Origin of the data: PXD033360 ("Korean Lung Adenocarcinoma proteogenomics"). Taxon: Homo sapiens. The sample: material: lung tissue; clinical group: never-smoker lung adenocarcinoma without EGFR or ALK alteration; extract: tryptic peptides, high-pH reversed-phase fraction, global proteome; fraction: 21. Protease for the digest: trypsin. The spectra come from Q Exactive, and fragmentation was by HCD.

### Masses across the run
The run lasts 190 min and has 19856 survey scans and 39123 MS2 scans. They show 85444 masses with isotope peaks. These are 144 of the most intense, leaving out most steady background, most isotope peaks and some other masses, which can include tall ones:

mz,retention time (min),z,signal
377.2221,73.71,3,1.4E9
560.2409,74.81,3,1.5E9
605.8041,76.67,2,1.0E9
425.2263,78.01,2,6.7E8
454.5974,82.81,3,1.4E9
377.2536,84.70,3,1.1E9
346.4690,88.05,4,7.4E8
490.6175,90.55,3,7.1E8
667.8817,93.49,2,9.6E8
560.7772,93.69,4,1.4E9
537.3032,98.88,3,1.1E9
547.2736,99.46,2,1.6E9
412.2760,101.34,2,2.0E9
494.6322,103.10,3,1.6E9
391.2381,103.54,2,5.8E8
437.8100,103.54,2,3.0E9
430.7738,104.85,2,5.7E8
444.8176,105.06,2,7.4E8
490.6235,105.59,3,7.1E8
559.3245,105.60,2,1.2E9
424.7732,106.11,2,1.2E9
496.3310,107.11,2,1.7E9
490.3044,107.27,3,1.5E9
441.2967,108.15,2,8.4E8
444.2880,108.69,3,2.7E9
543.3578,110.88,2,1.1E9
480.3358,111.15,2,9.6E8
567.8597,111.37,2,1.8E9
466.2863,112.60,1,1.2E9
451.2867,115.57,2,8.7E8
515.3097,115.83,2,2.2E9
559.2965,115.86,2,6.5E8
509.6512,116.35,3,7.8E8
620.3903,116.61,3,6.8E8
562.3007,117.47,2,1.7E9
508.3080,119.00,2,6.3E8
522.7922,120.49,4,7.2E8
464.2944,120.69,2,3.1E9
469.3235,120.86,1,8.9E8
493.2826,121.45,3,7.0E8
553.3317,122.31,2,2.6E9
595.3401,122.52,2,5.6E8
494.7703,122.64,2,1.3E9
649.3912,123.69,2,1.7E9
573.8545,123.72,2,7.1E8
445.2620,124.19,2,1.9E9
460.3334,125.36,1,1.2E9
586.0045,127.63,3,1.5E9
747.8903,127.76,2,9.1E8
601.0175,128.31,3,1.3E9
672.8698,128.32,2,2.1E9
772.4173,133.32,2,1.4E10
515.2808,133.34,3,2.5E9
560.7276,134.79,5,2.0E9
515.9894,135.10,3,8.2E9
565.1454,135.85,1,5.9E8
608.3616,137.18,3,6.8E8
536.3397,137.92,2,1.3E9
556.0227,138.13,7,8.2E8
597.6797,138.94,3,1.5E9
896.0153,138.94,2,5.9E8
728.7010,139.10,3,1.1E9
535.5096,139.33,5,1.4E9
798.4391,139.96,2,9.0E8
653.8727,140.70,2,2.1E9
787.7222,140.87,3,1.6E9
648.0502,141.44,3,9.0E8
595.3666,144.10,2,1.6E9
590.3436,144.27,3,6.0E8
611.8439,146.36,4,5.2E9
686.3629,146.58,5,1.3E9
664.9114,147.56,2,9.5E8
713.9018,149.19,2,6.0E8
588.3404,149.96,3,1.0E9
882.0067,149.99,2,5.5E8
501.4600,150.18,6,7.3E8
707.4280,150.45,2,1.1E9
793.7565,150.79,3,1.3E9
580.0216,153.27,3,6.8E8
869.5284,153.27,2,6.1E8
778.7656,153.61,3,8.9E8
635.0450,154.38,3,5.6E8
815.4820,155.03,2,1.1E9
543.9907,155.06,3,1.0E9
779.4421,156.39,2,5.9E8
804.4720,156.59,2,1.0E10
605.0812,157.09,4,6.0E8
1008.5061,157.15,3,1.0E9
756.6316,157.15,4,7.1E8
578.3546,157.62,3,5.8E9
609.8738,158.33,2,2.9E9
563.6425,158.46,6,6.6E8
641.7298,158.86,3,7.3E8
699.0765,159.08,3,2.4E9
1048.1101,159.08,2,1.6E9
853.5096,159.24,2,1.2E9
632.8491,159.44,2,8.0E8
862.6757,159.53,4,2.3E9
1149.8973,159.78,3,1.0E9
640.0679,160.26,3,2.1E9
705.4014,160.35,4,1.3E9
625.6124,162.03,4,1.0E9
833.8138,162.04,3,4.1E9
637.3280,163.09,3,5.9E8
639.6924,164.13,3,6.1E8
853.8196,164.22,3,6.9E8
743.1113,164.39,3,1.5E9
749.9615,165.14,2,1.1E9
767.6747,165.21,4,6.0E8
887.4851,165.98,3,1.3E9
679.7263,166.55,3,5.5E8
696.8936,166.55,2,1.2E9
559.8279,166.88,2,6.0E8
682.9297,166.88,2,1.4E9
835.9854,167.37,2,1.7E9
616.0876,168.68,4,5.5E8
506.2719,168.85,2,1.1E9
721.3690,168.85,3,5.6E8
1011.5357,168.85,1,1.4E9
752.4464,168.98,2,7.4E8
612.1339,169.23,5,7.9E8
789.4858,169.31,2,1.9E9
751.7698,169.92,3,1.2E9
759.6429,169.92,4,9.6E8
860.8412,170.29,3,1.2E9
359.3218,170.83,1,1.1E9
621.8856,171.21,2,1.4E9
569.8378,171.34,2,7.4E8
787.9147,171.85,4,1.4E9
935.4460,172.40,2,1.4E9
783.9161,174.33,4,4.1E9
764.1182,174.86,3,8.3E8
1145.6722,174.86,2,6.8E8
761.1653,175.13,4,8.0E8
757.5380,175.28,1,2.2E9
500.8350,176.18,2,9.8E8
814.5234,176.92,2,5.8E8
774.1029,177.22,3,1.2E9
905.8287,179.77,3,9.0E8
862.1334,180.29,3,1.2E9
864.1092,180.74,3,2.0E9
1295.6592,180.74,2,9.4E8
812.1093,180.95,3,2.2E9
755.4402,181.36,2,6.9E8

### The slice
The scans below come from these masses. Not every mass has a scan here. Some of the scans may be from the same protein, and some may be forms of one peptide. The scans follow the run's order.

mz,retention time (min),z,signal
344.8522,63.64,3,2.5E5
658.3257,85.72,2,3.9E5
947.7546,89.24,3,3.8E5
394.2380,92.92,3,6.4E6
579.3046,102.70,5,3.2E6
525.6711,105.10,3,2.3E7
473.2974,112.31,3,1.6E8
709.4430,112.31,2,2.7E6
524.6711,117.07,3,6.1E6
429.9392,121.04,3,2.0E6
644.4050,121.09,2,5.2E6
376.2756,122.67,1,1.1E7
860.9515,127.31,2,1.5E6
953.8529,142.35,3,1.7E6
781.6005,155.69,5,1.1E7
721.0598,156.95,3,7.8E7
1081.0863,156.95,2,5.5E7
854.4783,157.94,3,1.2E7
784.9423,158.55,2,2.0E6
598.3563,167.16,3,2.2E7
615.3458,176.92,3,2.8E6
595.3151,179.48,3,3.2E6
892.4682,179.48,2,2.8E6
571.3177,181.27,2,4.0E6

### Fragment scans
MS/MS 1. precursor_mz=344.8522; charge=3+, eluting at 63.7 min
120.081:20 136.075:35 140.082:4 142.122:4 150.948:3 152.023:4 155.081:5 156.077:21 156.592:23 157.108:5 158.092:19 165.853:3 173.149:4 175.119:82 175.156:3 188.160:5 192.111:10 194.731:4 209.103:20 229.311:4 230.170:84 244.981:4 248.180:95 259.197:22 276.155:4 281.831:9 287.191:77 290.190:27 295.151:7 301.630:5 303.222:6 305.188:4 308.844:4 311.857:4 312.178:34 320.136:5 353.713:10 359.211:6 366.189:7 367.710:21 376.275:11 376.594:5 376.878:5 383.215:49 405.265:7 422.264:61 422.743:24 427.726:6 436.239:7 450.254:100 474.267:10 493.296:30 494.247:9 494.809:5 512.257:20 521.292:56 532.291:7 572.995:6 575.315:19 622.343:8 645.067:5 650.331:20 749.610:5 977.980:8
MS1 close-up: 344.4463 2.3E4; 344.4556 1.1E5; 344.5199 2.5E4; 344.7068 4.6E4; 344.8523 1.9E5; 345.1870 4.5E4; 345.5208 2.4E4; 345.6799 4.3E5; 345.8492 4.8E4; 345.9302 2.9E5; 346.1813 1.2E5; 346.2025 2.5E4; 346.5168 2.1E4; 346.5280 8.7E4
Assigned peaks: {"y1 +R": 175.119, "y2 +H": 312.178, "y2 2+": 156.592, "y3 +A": 383.215, "y3 2+": 192.111, "y4 +E": 512.257, "b1 +(tmt)-G": 287.191, "b2 +Y": 450.254, "b3 +A": 521.292, "b4 +E": 650.331, "y1-H2O": 157.108, "y1-NH3": 158.092, "y2-NH3": 295.151, "y3-NH3": 366.189, "y4-H2O": 494.247, "a1": 259.197, "a2": 422.264, "a3": 493.296, "a4": 622.343, "internal AH": 209.103, "imm Y": 136.075, "intact tag": 230.170}
Plausible peptides:
#1 (tmt)-GYAEAHR (0.99)

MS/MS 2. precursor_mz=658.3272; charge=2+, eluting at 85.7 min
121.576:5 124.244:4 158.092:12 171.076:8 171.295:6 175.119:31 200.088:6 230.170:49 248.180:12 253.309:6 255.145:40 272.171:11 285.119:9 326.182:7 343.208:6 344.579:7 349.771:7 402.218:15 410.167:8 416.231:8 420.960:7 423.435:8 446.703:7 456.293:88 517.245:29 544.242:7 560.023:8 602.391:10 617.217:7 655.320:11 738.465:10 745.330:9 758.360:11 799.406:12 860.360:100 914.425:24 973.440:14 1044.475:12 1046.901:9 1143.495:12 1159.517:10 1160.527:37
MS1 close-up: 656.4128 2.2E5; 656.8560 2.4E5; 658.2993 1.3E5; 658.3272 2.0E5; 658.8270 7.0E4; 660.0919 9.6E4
Assigned peaks: {"y1 +R": 175.119, "y2 +P": 272.171, "y3 +A": 343.208, "y4 +I": 456.293, "y7 +NND": 799.406, "y8 +D": 914.425, "b2 +(tmt)-GD": 402.218, "b3 +D": 517.245, "b5 +NN": 745.330, "b6 +D": 860.360, "b7 +I": 973.440, "b8 +A": 1044.475, "y1-NH3": 158.092, "y2-NH3": 255.145, "y3-NH3": 326.182, "intact tag": 230.170}
Plausible peptides:
#1 (tmt)-GDDNNDIAPR (0.99)

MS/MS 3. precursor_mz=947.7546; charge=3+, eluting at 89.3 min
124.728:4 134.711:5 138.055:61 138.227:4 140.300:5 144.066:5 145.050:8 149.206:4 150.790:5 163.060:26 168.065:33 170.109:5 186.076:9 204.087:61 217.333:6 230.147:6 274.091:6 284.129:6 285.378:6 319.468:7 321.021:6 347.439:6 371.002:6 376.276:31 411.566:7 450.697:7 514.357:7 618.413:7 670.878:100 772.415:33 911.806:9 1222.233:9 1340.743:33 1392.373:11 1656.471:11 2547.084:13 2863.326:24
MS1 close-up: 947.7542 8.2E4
Assigned peaks: none made
Plausible peptides: unidentified

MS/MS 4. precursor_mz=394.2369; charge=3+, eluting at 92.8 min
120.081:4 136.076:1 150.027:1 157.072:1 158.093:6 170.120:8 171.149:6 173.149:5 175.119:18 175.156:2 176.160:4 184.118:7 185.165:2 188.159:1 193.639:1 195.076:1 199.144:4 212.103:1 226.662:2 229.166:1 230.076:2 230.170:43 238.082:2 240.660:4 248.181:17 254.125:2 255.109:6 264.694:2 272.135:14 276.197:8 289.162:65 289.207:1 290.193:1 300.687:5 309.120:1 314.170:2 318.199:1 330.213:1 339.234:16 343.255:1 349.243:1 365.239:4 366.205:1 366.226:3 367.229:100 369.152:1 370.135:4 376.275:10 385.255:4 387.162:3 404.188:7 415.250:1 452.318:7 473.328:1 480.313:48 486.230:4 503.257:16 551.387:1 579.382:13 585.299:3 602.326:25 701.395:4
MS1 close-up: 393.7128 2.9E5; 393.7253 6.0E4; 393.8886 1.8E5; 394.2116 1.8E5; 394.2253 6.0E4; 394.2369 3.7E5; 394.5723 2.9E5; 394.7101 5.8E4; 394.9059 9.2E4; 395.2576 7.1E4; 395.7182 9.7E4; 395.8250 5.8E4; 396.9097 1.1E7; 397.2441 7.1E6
Assigned peaks: {"y1 +R": 175.119, "y2 +N": 289.162, "y3 +D": 404.188, "y4 +V": 503.257, "y5 +V": 602.326, "y6 +V": 701.395, "b1 +(tmt)-H": 367.229, "b1 2+": 184.118, "b2 +L": 480.313, "b2 2+": 240.660, "b3 +V": 579.382, "b3 2+": 290.193, "y1-NH3": 158.093, "y2-NH3": 272.135, "y3-NH3": 387.162, "y4-NH3": 486.230, "y5-NH3": 585.299, "a1": 339.234, "a2": 452.318, "a3": 551.387, "internal VV-CO": 171.149, "internal VV": 199.144, "internal DN": 230.076, "internal VVD": 314.170, "intact tag": 230.170}
Plausible peptides:
#1 (tmt)-HLVVVDNR (0.99)

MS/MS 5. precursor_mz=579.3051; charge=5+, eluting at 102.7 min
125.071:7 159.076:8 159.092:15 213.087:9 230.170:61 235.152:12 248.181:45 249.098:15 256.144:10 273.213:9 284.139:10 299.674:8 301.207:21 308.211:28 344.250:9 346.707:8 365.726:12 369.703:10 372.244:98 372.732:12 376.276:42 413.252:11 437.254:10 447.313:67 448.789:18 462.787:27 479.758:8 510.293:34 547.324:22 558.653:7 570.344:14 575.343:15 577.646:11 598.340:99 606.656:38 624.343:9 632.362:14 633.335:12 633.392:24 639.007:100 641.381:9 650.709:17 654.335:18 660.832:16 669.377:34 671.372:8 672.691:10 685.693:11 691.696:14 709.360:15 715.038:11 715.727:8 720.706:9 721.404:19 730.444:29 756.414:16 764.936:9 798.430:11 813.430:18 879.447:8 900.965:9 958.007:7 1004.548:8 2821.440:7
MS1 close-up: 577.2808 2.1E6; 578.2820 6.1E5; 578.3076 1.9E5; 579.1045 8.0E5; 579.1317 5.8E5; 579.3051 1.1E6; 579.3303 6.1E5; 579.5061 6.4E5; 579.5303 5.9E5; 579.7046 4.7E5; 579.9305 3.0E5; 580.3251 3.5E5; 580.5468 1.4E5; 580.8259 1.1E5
Assigned peaks: {"y1 +K(tmt)": 376.276, "b1 +(tmt)-A": 301.207, "b2 +A": 372.244, "b4 +PE": 598.340, "b5 +A": 669.377, "b6 +S": 756.414, "b7 +G": 813.430, "a1": 273.213, "a2": 344.250, "a4": 570.344, "a5": 641.381, "intact tag": 230.170}
Plausible peptides:
#1 (tmt)-AAPEASGTPSSDAVSRLEEEM(ox)RK(tmt) (0.90)

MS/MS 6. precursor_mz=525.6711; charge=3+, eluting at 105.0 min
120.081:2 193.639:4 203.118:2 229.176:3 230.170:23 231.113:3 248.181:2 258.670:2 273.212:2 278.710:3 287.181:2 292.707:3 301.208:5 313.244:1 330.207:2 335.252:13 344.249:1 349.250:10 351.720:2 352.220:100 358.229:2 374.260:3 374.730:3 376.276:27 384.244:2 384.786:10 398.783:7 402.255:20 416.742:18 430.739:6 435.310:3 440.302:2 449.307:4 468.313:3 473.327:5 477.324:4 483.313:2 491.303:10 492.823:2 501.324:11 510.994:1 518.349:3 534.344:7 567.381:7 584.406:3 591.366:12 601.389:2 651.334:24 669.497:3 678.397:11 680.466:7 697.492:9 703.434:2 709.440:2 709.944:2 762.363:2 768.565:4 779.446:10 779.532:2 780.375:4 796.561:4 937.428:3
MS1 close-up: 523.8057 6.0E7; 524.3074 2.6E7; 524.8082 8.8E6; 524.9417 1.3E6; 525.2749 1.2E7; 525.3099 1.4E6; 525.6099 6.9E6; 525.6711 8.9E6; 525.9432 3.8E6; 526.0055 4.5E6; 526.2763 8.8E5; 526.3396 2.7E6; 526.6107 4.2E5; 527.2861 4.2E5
Assigned peaks: {"y1 +K(tmt)": 376.276, "y2 +T": 477.324, "y3 +G": 534.344, "y4 +G": 591.366, "y5 +S": 678.397, "y6 +T": 779.446, "b1 2+ +(tmt)-R": 193.639, "b3 +VV": 584.406, "b3 2+": 292.707, "b4 +L": 697.492, "b4 2+": 349.250, "b5 +V": 796.561, "b5 2+": 398.783, "b6 2+ +T": 449.307, "b7 2+ +S": 492.823, "y3-H2O 2+": 258.670, "y4-H2O 2+": 287.181, "b2-NH3": 468.313, "b3-NH3": 567.381, "b4-NH3": 680.466, "b5-NH3": 779.532, "b6-H2O 2+": 440.302, "a4": 669.497, "a5": 768.565, "intact tag": 230.170}
Plausible peptides:
#1 (tmt)-RVVLVTSGGTK(tmt) (0.99)

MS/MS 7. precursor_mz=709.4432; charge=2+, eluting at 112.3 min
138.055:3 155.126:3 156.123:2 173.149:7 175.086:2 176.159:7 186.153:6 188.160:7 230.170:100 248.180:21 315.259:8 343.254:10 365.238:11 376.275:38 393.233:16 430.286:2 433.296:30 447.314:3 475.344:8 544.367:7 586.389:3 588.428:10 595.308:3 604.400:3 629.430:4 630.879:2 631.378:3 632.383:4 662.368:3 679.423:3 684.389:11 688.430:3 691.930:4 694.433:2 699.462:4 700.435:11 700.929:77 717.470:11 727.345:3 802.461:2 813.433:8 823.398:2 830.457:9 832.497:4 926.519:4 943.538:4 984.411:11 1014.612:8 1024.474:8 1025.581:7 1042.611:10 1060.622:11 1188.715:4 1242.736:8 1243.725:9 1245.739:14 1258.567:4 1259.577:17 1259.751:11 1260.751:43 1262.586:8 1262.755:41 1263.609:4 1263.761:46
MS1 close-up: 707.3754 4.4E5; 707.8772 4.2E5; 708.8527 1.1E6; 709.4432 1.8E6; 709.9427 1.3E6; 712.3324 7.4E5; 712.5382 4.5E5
Assigned peaks: {"y1 +K(tmt)": 376.275, "y2 +V": 475.344, "y3 +L": 588.428, "y4 +E": 717.470, "y5 +D": 832.497, "b1 +(tmt)-L": 343.254, "b2 +S": 430.286, "b3 +R": 586.389, "b5 +DE": 830.457, "b6 +L": 943.538, "b7 +V": 1042.611, "y4-H2O": 699.462, "b4-NH3": 684.389, "b5-NH3": 813.433, "b6-NH3": 926.519, "b7-NH3": 1025.581, "a1": 315.259, "a5": 802.461, "a7": 1014.612, "precursor-H2O 2+": 700.435, "precursor-NH3 2+": 700.929, "intact tag": 230.170}
Plausible peptides:
#1 (tmt)-LSRDELVK(tmt) (0.99)

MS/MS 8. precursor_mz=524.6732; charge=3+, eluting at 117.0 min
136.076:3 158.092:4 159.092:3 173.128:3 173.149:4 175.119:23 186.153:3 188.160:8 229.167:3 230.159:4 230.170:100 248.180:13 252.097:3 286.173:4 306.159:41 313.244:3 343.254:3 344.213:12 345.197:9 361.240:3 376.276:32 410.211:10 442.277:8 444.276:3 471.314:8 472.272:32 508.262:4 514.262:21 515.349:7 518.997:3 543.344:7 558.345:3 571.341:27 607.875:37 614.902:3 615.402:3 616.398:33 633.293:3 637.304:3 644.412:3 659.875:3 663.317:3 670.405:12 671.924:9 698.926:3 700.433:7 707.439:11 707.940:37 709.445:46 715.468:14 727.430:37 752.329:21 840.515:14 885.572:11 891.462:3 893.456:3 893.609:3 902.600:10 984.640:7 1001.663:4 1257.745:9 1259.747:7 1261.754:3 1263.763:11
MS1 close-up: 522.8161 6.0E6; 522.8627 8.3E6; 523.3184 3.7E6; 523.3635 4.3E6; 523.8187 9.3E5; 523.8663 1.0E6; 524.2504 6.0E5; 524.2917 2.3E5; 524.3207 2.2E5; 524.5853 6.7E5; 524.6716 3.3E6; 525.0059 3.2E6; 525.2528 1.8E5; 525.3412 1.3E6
Assigned peaks: {"y1 +K(tmt)": 376.276, "y6": 902.600, "y7 +V": 1001.663, "y9 2+ +QV": 614.902, "b1 +(tmt)-N": 344.213, "b2 +Q": 472.272, "b3 +V": 571.341, "b4 +V": 670.405, "b5 +G": 727.430, "b6 +L": 840.515, "y2-NH3": 515.349, "y3-NH3": 616.398, "y4-NH3": 715.468, "y6-NH3": 885.572, "y7-NH3": 984.640, "a2": 444.276, "a3": 543.344, "precursor-NH3 3+": 518.997, "intact tag": 230.170, "y9 2+ M+1": 615.402}
Plausible peptides:
#1 (tmt)-NQVVGLVTRK(tmt) (0.99)

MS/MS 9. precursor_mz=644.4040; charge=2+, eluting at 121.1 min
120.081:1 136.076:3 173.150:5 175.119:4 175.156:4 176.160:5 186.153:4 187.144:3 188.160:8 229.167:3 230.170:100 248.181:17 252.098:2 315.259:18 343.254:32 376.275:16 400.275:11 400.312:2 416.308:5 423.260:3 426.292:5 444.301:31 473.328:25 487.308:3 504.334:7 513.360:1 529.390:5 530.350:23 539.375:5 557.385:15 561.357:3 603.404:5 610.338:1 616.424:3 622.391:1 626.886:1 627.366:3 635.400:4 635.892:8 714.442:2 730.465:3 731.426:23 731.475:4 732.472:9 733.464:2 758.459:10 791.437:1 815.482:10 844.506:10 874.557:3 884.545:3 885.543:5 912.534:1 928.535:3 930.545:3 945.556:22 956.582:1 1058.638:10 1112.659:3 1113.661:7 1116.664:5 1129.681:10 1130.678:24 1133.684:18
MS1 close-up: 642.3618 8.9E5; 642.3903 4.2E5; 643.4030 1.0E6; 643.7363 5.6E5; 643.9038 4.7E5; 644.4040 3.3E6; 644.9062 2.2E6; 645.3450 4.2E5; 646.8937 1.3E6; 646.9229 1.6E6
Assigned peaks: {"y1 +K(tmt)": 376.275, "y2 +P": 473.328, "y3 +G": 530.350, "y5 +SN": 731.426, "y6 +I": 844.506, "y7 +T": 945.556, "b1 +(tmt)-L": 343.254, "b2 +T": 444.301, "b3 +I": 557.385, "b5 +SN": 758.459, "b6 +G": 815.482, "b7 +P": 912.534, "y4-NH3": 627.366, "y7-NH3": 928.535, "b2-H2O": 426.292, "b3-H2O": 539.375, "a1": 315.259, "a2": 416.308, "a3": 529.390, "a5": 730.465, "a7": 884.545, "precursor-H2O 2+": 635.400, "precursor-NH3 2+": 635.892, "intact tag": 230.170}
Plausible peptides:
#1 (tmt)-LTISNGPK(tmt) (0.99)

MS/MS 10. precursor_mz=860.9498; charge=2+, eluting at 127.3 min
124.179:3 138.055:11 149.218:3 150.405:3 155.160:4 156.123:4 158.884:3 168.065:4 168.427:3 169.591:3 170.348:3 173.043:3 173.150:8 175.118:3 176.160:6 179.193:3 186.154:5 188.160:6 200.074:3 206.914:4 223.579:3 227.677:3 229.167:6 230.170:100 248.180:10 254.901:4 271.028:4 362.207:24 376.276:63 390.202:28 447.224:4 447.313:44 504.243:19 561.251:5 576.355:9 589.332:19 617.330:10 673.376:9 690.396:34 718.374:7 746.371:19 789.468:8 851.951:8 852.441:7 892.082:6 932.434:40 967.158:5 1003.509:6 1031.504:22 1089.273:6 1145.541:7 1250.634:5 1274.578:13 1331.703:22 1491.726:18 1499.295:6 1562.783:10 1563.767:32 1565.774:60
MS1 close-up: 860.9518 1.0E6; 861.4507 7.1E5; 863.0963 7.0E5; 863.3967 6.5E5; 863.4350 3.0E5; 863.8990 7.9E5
Assigned peaks: {"y1 +K(tmt)": 376.276, "y2 +A": 447.313, "y3 +E": 576.355, "y4 +N": 690.396, "y5 +V": 789.468, "y11": 1331.703, "b1 +(tmt)-C(cam)": 390.202, "b2 +G": 447.224, "b3 +G": 504.243, "b4 +L": 617.330, "b5 +E": 746.371, "b7 +DA": 932.434, "b8 +V": 1031.504, "b9 +N": 1145.541, "b10 +E": 1274.578, "y4-NH3": 673.376, "a1": 362.207, "a4": 589.332, "a5": 718.374, "a8": 1003.509, "precursor-H2O 2+": 851.951, "precursor-NH3 2+": 852.441, "intact tag": 230.170}
Plausible peptides:
#1 (tmt)-C(cam)GGLEDAVNEAK(tmt) (0.99)

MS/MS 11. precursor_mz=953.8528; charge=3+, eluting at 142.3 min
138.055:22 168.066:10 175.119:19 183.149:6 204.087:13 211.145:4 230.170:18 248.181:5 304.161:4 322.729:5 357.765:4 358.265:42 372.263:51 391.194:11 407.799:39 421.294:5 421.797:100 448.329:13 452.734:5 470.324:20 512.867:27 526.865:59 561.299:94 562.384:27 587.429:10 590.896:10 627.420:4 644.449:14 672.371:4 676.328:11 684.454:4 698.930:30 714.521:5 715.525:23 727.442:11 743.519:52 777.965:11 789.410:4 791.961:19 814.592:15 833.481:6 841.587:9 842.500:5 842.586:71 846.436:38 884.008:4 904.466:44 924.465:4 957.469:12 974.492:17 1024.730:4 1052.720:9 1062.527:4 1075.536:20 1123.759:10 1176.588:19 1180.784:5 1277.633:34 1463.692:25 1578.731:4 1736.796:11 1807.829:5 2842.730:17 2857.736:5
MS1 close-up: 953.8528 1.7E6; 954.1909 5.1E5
Assigned peaks: {"y1 +R": 175.119, "y2 +E": 304.161, "y3 +S": 391.194, "y5 +GL": 561.299, "y6 +D": 676.328, "y7 +L": 789.410, "y8 +G": 846.436, "y9 +Q": 974.492, "y10 +T": 1075.536, "y11 +T": 1176.588, "y12 +T": 1277.633, "y14 +GE": 1463.692, "y15 +D": 1578.731, "y17 +GT": 1736.796, "y18 +A": 1807.829, "b1 +(tmt)-K(tmt)": 587.429, "b2 +G": 644.449, "b2 2+": 322.729, "b3 +V": 743.519, "b3 2+": 372.263, "b4 +V": 842.586, "b4 2+": 421.797, "b5 2+ +P": 470.324, "b6 +L": 1052.720, "b6 2+": 526.865, "b7 +A": 1123.759, "b7 2+": 562.384, "b8 +G": 1180.784, "b8 2+": 590.896, "b10 2+ +TD": 698.930, "b11 2+ +G": 727.442, "b12 2+ +E": 791.961, "y9-NH3": 957.469, "b2-NH3": 627.420, "b13-H2O 2+": 833.481, "b14-H2O 2+": 884.008, "a3": 715.525, "a4": 814.592, "a6": 1024.730, "internal PL-CO": 183.149, "internal PL": 211.145, "intact tag": 230.170}
Plausible peptides:
#1 (tmt)-K(tmt)GVVPLAGTDGETTTQGLDGLSER (0.99)

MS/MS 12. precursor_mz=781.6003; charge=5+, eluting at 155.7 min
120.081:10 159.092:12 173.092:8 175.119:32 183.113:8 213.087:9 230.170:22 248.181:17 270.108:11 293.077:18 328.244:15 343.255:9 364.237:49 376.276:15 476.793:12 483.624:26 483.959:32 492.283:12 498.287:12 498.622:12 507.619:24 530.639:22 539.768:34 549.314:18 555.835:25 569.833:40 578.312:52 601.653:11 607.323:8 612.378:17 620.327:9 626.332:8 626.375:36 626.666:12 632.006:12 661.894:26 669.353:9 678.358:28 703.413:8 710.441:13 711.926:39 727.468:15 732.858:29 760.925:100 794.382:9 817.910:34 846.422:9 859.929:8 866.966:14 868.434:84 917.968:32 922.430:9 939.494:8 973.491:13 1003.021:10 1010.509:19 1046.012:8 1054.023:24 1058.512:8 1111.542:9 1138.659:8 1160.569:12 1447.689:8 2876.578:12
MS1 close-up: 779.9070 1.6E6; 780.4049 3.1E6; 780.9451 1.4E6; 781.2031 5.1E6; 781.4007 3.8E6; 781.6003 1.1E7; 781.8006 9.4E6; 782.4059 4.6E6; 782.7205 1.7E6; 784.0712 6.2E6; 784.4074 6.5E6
Assigned peaks: {"y1 +R": 175.119, "y4 +QFV": 549.314, "y5 +E": 678.358, "y7 +ED": 922.430, "y8 2+ +R": 539.768, "y12 2+": 732.858, "y14 2+ +AV": 817.910, "y15 2+ +T": 868.434, "y16 2+ +V": 917.968, "y18 2+ +GQ": 1010.509, "y19 2+ +S": 1054.023, "y20 2+ +D": 1111.542, "b1 +(tmt)-I": 343.255, "b4 +LRD": 727.468, "b4 2+": 364.237, "b7 2+ +PAG": 476.793, "b8 +W": 1138.659, "b8 2+": 569.833, "b9 2+ +L": 626.375, "b10 2+ +A": 661.894, "y12-NH3": 1447.689, "y15-NH3 2+": 859.929, "y17-NH3 2+": 973.491, "b4-NH3": 710.441, "internal TA": 173.092, "internal DP": 213.087, "imm F": 120.081, "imm W": 159.092, "intact tag": 230.170}
Plausible peptides:
#1 (tmt)-ILRDPAGWLAM(ox)DPDSGQVTAVGTLDREDEQFVR selected as M+1 (0.75)
#2 (tmt)-ILRDPAGWLAMDP(ox)DSGQVTAVGTLDREDEQFVR selected as M+1 (0.20)
Localization is not certain.

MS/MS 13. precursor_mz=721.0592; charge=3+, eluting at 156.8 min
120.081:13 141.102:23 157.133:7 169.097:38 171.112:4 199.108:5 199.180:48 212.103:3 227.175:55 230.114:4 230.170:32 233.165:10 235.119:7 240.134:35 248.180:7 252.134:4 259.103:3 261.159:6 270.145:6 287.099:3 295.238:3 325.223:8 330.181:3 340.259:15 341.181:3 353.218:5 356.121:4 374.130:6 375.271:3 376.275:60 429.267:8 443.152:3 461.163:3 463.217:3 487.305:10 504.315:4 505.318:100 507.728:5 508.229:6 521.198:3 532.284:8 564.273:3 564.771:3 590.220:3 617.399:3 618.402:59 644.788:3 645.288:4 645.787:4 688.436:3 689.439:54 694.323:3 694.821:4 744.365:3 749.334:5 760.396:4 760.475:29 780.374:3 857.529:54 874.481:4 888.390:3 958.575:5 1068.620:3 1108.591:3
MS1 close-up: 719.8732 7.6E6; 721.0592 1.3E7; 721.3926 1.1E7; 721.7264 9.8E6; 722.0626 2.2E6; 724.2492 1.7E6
Assigned peaks: {"y1 +K(tmt)": 376.275, "y2 +E": 505.318, "y3 +I": 618.402, "y4 +A": 689.439, "y5 +A": 760.475, "y6 +P": 857.529, "y6 2+": 429.267, "y7 +T": 958.575, "b2 +LL": 227.175, "b3 +L": 340.259, "y2-H2O": 487.305, "y9-H2O": 1068.620, "a2": 199.180, "internal PA-CO": 141.102, "internal PA": 169.097, "internal TP-CO": 171.112, "internal TP": 199.108, "internal GAT-H2O": 212.103, "internal GAT": 230.114, "internal LF-CO": 233.165, "internal PAA": 240.134, "internal ATP-H2O": 252.134, "internal GNS": 259.103, "internal LF": 261.159, "internal ATP": 270.145, "internal DGN": 287.099, "internal ATPA": 341.181, "internal PAAI": 353.218, "internal SDGN": 374.130, "internal LFSD": 463.217, "imm F": 120.081, "intact tag": 230.170}
Plausible peptides:
#1 LLLFSDGNSQGATPAAIEK(tmt) (0.99)

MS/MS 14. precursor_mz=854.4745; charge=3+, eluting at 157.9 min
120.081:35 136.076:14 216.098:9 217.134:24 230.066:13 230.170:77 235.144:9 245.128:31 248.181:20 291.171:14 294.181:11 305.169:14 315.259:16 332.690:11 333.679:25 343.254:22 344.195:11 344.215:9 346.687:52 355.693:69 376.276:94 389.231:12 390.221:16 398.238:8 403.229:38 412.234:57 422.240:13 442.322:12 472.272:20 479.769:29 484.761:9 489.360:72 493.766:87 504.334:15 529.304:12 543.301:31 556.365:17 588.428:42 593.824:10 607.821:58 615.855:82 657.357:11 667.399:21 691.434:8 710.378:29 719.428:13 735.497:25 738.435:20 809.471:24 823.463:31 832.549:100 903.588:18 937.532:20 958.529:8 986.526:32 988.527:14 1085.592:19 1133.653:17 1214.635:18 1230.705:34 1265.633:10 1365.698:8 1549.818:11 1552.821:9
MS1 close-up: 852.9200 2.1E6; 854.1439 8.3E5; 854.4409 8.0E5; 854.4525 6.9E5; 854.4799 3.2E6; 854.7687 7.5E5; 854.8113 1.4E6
Assigned peaks: {"y1 +K(tmt)": 376.276, "y2 +L": 489.360, "y3 +V": 588.428, "y4 +F": 735.497, "y5 +P": 832.549, "y6 +A": 903.588, "b1 +(tmt)-N": 344.215, "b2 +Q": 472.272, "b3 2+ +H": 305.169, "b4 +T": 710.378, "b4 2+": 355.693, "b5 +L": 823.463, "b5 2+": 412.234, "b6 +Y": 986.526, "b6 2+": 493.766, "b7 +V": 1085.592, "b7 2+": 543.301, "b8 +E": 1214.635, "b8 2+": 607.821, "b9 2+ +V": 657.357, "y9-NH3 2+": 615.855, "b4-H2O 2+": 346.687, "b5-H2O 2+": 403.229, "b6-H2O 2+": 484.761, "a6": 958.529, "internal TN": 216.098, "internal PF-CO": 217.134, "internal PF": 245.128, "internal PFV": 344.195, "imm F": 120.081, "imm Y": 136.076, "intact tag": 230.170}
Plausible peptides:
#1 (tmt)-NQHTLYVEVTNEAPFVLK(tmt) selected as M+1 (0.70)
#2 (tmt)-NQHTLYVEVTN(deam)EAPFVLK(tmt) (0.25)
The extra dalton could be deamidation or an isotope peak.

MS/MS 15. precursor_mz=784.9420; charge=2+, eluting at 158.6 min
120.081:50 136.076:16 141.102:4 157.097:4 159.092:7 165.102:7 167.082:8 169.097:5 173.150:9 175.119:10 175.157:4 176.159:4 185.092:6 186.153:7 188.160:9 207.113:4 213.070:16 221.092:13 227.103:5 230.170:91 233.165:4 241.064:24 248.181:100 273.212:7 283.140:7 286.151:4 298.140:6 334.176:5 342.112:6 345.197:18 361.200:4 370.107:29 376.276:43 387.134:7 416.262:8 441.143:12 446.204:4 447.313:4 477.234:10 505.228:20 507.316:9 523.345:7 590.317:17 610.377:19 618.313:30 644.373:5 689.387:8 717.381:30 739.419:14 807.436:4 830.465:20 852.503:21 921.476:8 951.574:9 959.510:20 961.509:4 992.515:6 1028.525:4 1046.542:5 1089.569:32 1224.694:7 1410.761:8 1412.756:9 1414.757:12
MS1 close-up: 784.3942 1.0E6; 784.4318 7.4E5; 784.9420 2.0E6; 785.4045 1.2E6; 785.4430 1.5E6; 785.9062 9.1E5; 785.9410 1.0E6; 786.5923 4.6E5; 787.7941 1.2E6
Assigned peaks: {"y1 +K(tmt)": 376.276, "y2 +F": 523.345, "y3 +S": 610.377, "y4 +E": 739.419, "y5 +L": 852.503, "y6 +V": 951.574, "y8 +C(cam)L": 1224.694, "b1 +(tmt)-D": 345.197, "b2 +C(cam)": 505.228, "b3 +L": 618.313, "b4 +V": 717.381, "b5 +L": 830.465, "b6 +E": 959.510, "b7 +S": 1046.542, "b7-H2O": 1028.525, "a2": 477.234, "a3": 590.317, "a4": 689.387, "imm F": 120.081, "intact tag": 230.170}
Plausible peptides:
#1 (tmt)-DC(cam)LVLESFK(tmt) (0.99)

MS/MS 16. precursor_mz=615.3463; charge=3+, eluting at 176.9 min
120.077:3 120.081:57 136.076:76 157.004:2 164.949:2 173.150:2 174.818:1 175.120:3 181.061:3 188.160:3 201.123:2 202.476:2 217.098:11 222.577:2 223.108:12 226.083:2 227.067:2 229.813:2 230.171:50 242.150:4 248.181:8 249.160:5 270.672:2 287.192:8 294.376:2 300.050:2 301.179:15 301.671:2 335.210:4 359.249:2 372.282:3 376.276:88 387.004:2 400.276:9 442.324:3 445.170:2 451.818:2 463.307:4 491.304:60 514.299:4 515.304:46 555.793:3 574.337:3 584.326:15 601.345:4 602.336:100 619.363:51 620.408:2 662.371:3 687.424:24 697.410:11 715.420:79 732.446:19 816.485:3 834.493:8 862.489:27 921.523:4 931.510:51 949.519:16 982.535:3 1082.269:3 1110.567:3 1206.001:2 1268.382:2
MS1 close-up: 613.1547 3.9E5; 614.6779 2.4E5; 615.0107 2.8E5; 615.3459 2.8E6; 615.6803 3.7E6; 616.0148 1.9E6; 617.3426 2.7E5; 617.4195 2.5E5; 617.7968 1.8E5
Assigned peaks: {"y1 +K(tmt)": 376.276, "y2 +D": 491.304, "y3 +Q": 619.363, "y4 +L": 732.446, "y6 +SY": 982.535, "b1 +(tmt)-G": 287.192, "b2 +L": 400.276, "b3 +D": 515.304, "b4 +S": 602.336, "b5 +L": 715.420, "b6 +F": 862.489, "b7 +S": 949.519, "y1-NH3": 359.249, "y3-H2O 2+": 301.179, "y3-NH3 2+": 301.671, "b4-H2O": 584.326, "b5-H2O": 697.410, "b7-H2O": 931.510, "a2": 372.282, "a4": 574.337, "a5": 687.424, "a6": 834.493, "a7": 921.523, "internal SL": 201.123, "internal LQ": 242.150, "imm F": 120.081, "imm Y": 136.076, "intact tag": 230.171}
Plausible peptides:
#1 (tmt)-GLDSLFSYLQDK(tmt) (0.99)

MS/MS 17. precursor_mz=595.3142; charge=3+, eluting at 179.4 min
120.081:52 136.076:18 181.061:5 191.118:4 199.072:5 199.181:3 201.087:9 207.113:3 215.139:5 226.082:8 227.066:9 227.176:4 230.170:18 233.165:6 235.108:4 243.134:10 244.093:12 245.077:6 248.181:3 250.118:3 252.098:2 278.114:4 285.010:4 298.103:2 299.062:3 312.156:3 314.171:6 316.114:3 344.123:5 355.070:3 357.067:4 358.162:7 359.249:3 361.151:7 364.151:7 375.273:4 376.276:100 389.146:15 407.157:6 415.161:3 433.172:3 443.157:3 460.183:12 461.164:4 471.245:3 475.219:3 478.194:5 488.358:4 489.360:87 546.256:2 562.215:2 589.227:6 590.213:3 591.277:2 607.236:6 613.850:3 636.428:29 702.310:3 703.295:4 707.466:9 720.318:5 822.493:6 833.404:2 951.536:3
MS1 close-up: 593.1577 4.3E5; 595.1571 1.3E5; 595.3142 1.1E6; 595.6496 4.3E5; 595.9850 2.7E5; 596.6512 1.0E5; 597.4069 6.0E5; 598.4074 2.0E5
Assigned peaks: {"y1 +K(tmt)": 376.276, "y2 +L": 489.360, "y3 +F": 636.428, "y4 +A": 707.466, "y5 +D": 822.493, "y6 +E": 951.536, "b2 +EN": 244.093, "b3 +Y": 407.157, "b4 +A": 478.194, "b5 +E": 607.236, "b6 +L": 720.318, "b7 +L": 833.404, "y1-NH3": 359.249, "b2-H2O": 226.082, "b2-NH3": 227.066, "b3-H2O": 389.146, "b4-H2O": 460.183, "b4-NH3": 461.164, "b5-H2O": 589.227, "b5-NH3": 590.213, "b6-H2O": 702.310, "b6-NH3": 703.295, "internal LL-CO": 199.181, "internal AE": 201.087, "internal YA-CO": 207.113, "internal EL-CO": 215.139, "internal LL": 227.176, "internal YA": 235.108, "internal EL": 243.134, "internal ED": 245.077, "internal NY-CO": 250.118, "internal NY": 278.114, "internal EDA-H2O": 298.103, "internal AEL": 314.171, "internal EDA": 316.114, "internal LED": 358.162, "internal YAE": 364.151, "internal LLED": 471.245, "imm F": 120.081, "imm Y": 136.076, "intact tag": 230.170}
Plausible peptides:
#1 ENYAELLEDAFLK(tmt) (0.99)

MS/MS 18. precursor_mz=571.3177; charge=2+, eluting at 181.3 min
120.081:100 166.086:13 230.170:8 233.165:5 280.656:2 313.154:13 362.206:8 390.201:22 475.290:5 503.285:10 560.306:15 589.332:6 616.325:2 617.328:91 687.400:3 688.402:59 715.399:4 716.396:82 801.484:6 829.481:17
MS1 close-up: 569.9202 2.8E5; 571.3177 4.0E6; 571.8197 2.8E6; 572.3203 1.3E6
Assigned peaks: {"y1 +F": 166.086, "y2 +F": 313.154, "b1 +(tmt)-C(cam)": 390.201, "b2 +I": 503.285, "b3 +G": 560.306, "b4 +G": 617.328, "b5 +V": 716.396, "b6 +I": 829.481, "a1": 362.206, "a2": 475.290, "a4": 589.332, "a5": 688.402, "a6": 801.484, "imm F": 120.081, "intact tag": 230.170}
Plausible peptides:
#1 (tmt)-C(cam)IGGVIFF (0.99)

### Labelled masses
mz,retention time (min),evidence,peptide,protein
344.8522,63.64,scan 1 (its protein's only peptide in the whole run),(tmt)-GYAEAHR,GGT5 (rests on one peptide)
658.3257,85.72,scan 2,(tmt)-GDDNNDIAPR,COL6A1
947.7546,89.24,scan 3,unassigned,-
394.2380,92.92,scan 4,(tmt)-HLVVVDNR,CLCN7
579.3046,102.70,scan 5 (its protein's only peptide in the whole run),(tmt)-AAPEASGTPSSDAVSRLEEEM(ox)RK(tmt),CORO1A (rests on one peptide)
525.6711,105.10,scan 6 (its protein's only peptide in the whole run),(tmt)-RVVLVTSGGTK(tmt),PPCS (rests on one peptide)
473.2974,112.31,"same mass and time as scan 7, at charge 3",(tmt)-LSRDELVK(tmt),COL6A1
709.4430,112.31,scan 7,(tmt)-LSRDELVK(tmt),COL6A1
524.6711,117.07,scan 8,(tmt)-NQVVGLVTRK(tmt),CLCN7
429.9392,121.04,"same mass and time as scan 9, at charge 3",(tmt)-LTISNGPK(tmt),USP10
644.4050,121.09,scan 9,(tmt)-LTISNGPK(tmt),USP10
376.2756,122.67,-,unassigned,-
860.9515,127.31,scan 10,(tmt)-C(cam)GGLEDAVNEAK(tmt),COL6A1
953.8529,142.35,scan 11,(tmt)-K(tmt)GVVPLAGTDGETTTQGLDGLSER,ALDOC
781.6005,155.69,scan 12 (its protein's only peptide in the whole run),(tmt)-ILRDPAGWLAM(ox)DPDSGQVTAVGTLDREDEQFVR selected as M+1 (site uncertain),CDH3 (rests on one peptide)
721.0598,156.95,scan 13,LLLFSDGNSQGATPAAIEK(tmt),COL6A1
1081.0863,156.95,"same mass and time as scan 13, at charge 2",LLLFSDGNSQGATPAAIEK(tmt),COL6A1
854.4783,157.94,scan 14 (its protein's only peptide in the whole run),(tmt)-NQHTLYVEVTNEAPFVLK(tmt) selected as M+1 (uncertain),CDH3 (rests on one peptide)
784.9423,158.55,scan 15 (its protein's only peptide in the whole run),(tmt)-DC(cam)LVLESFK(tmt),PIP5K1C (rests on one peptide)
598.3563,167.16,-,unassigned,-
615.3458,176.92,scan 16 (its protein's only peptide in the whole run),(tmt)-GLDSLFSYLQDK(tmt),CDYL2 (rests on one peptide)
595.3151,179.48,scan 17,ENYAELLEDAFLK(tmt),COL6A1
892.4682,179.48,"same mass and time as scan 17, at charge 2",ENYAELLEDAFLK(tmt),COL6A1
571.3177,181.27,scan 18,(tmt)-C(cam)IGGVIFF,ALDOC

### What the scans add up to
- Scans 2, 7, 10, 13 and 17: 5 peptides of Collagen alpha-1(VI) chain (COL6A1, P12109). These scans cover residues 169-180, 556-565, 645-652, 791-803 and 939-957 of its 1028 residues.
- Scans 4 and 8: 2 peptides of H(+)/Cl(-) exchange transporter 7 (CLCN7, P51798). These scans cover residues 768-785 of its 805 residues.
- Scans 11 and 18: 2 peptides of Fructose-bisphosphate aldolase C (ALDOC, P09972). These scans cover residues 73-80 and 111-134 of its 364 residues.
- Scans 12 and 14: 2 peptides of Cadherin-3 (CDH3, P22223). These scans cover residues 402-419 and 478-510 of its 829 residues.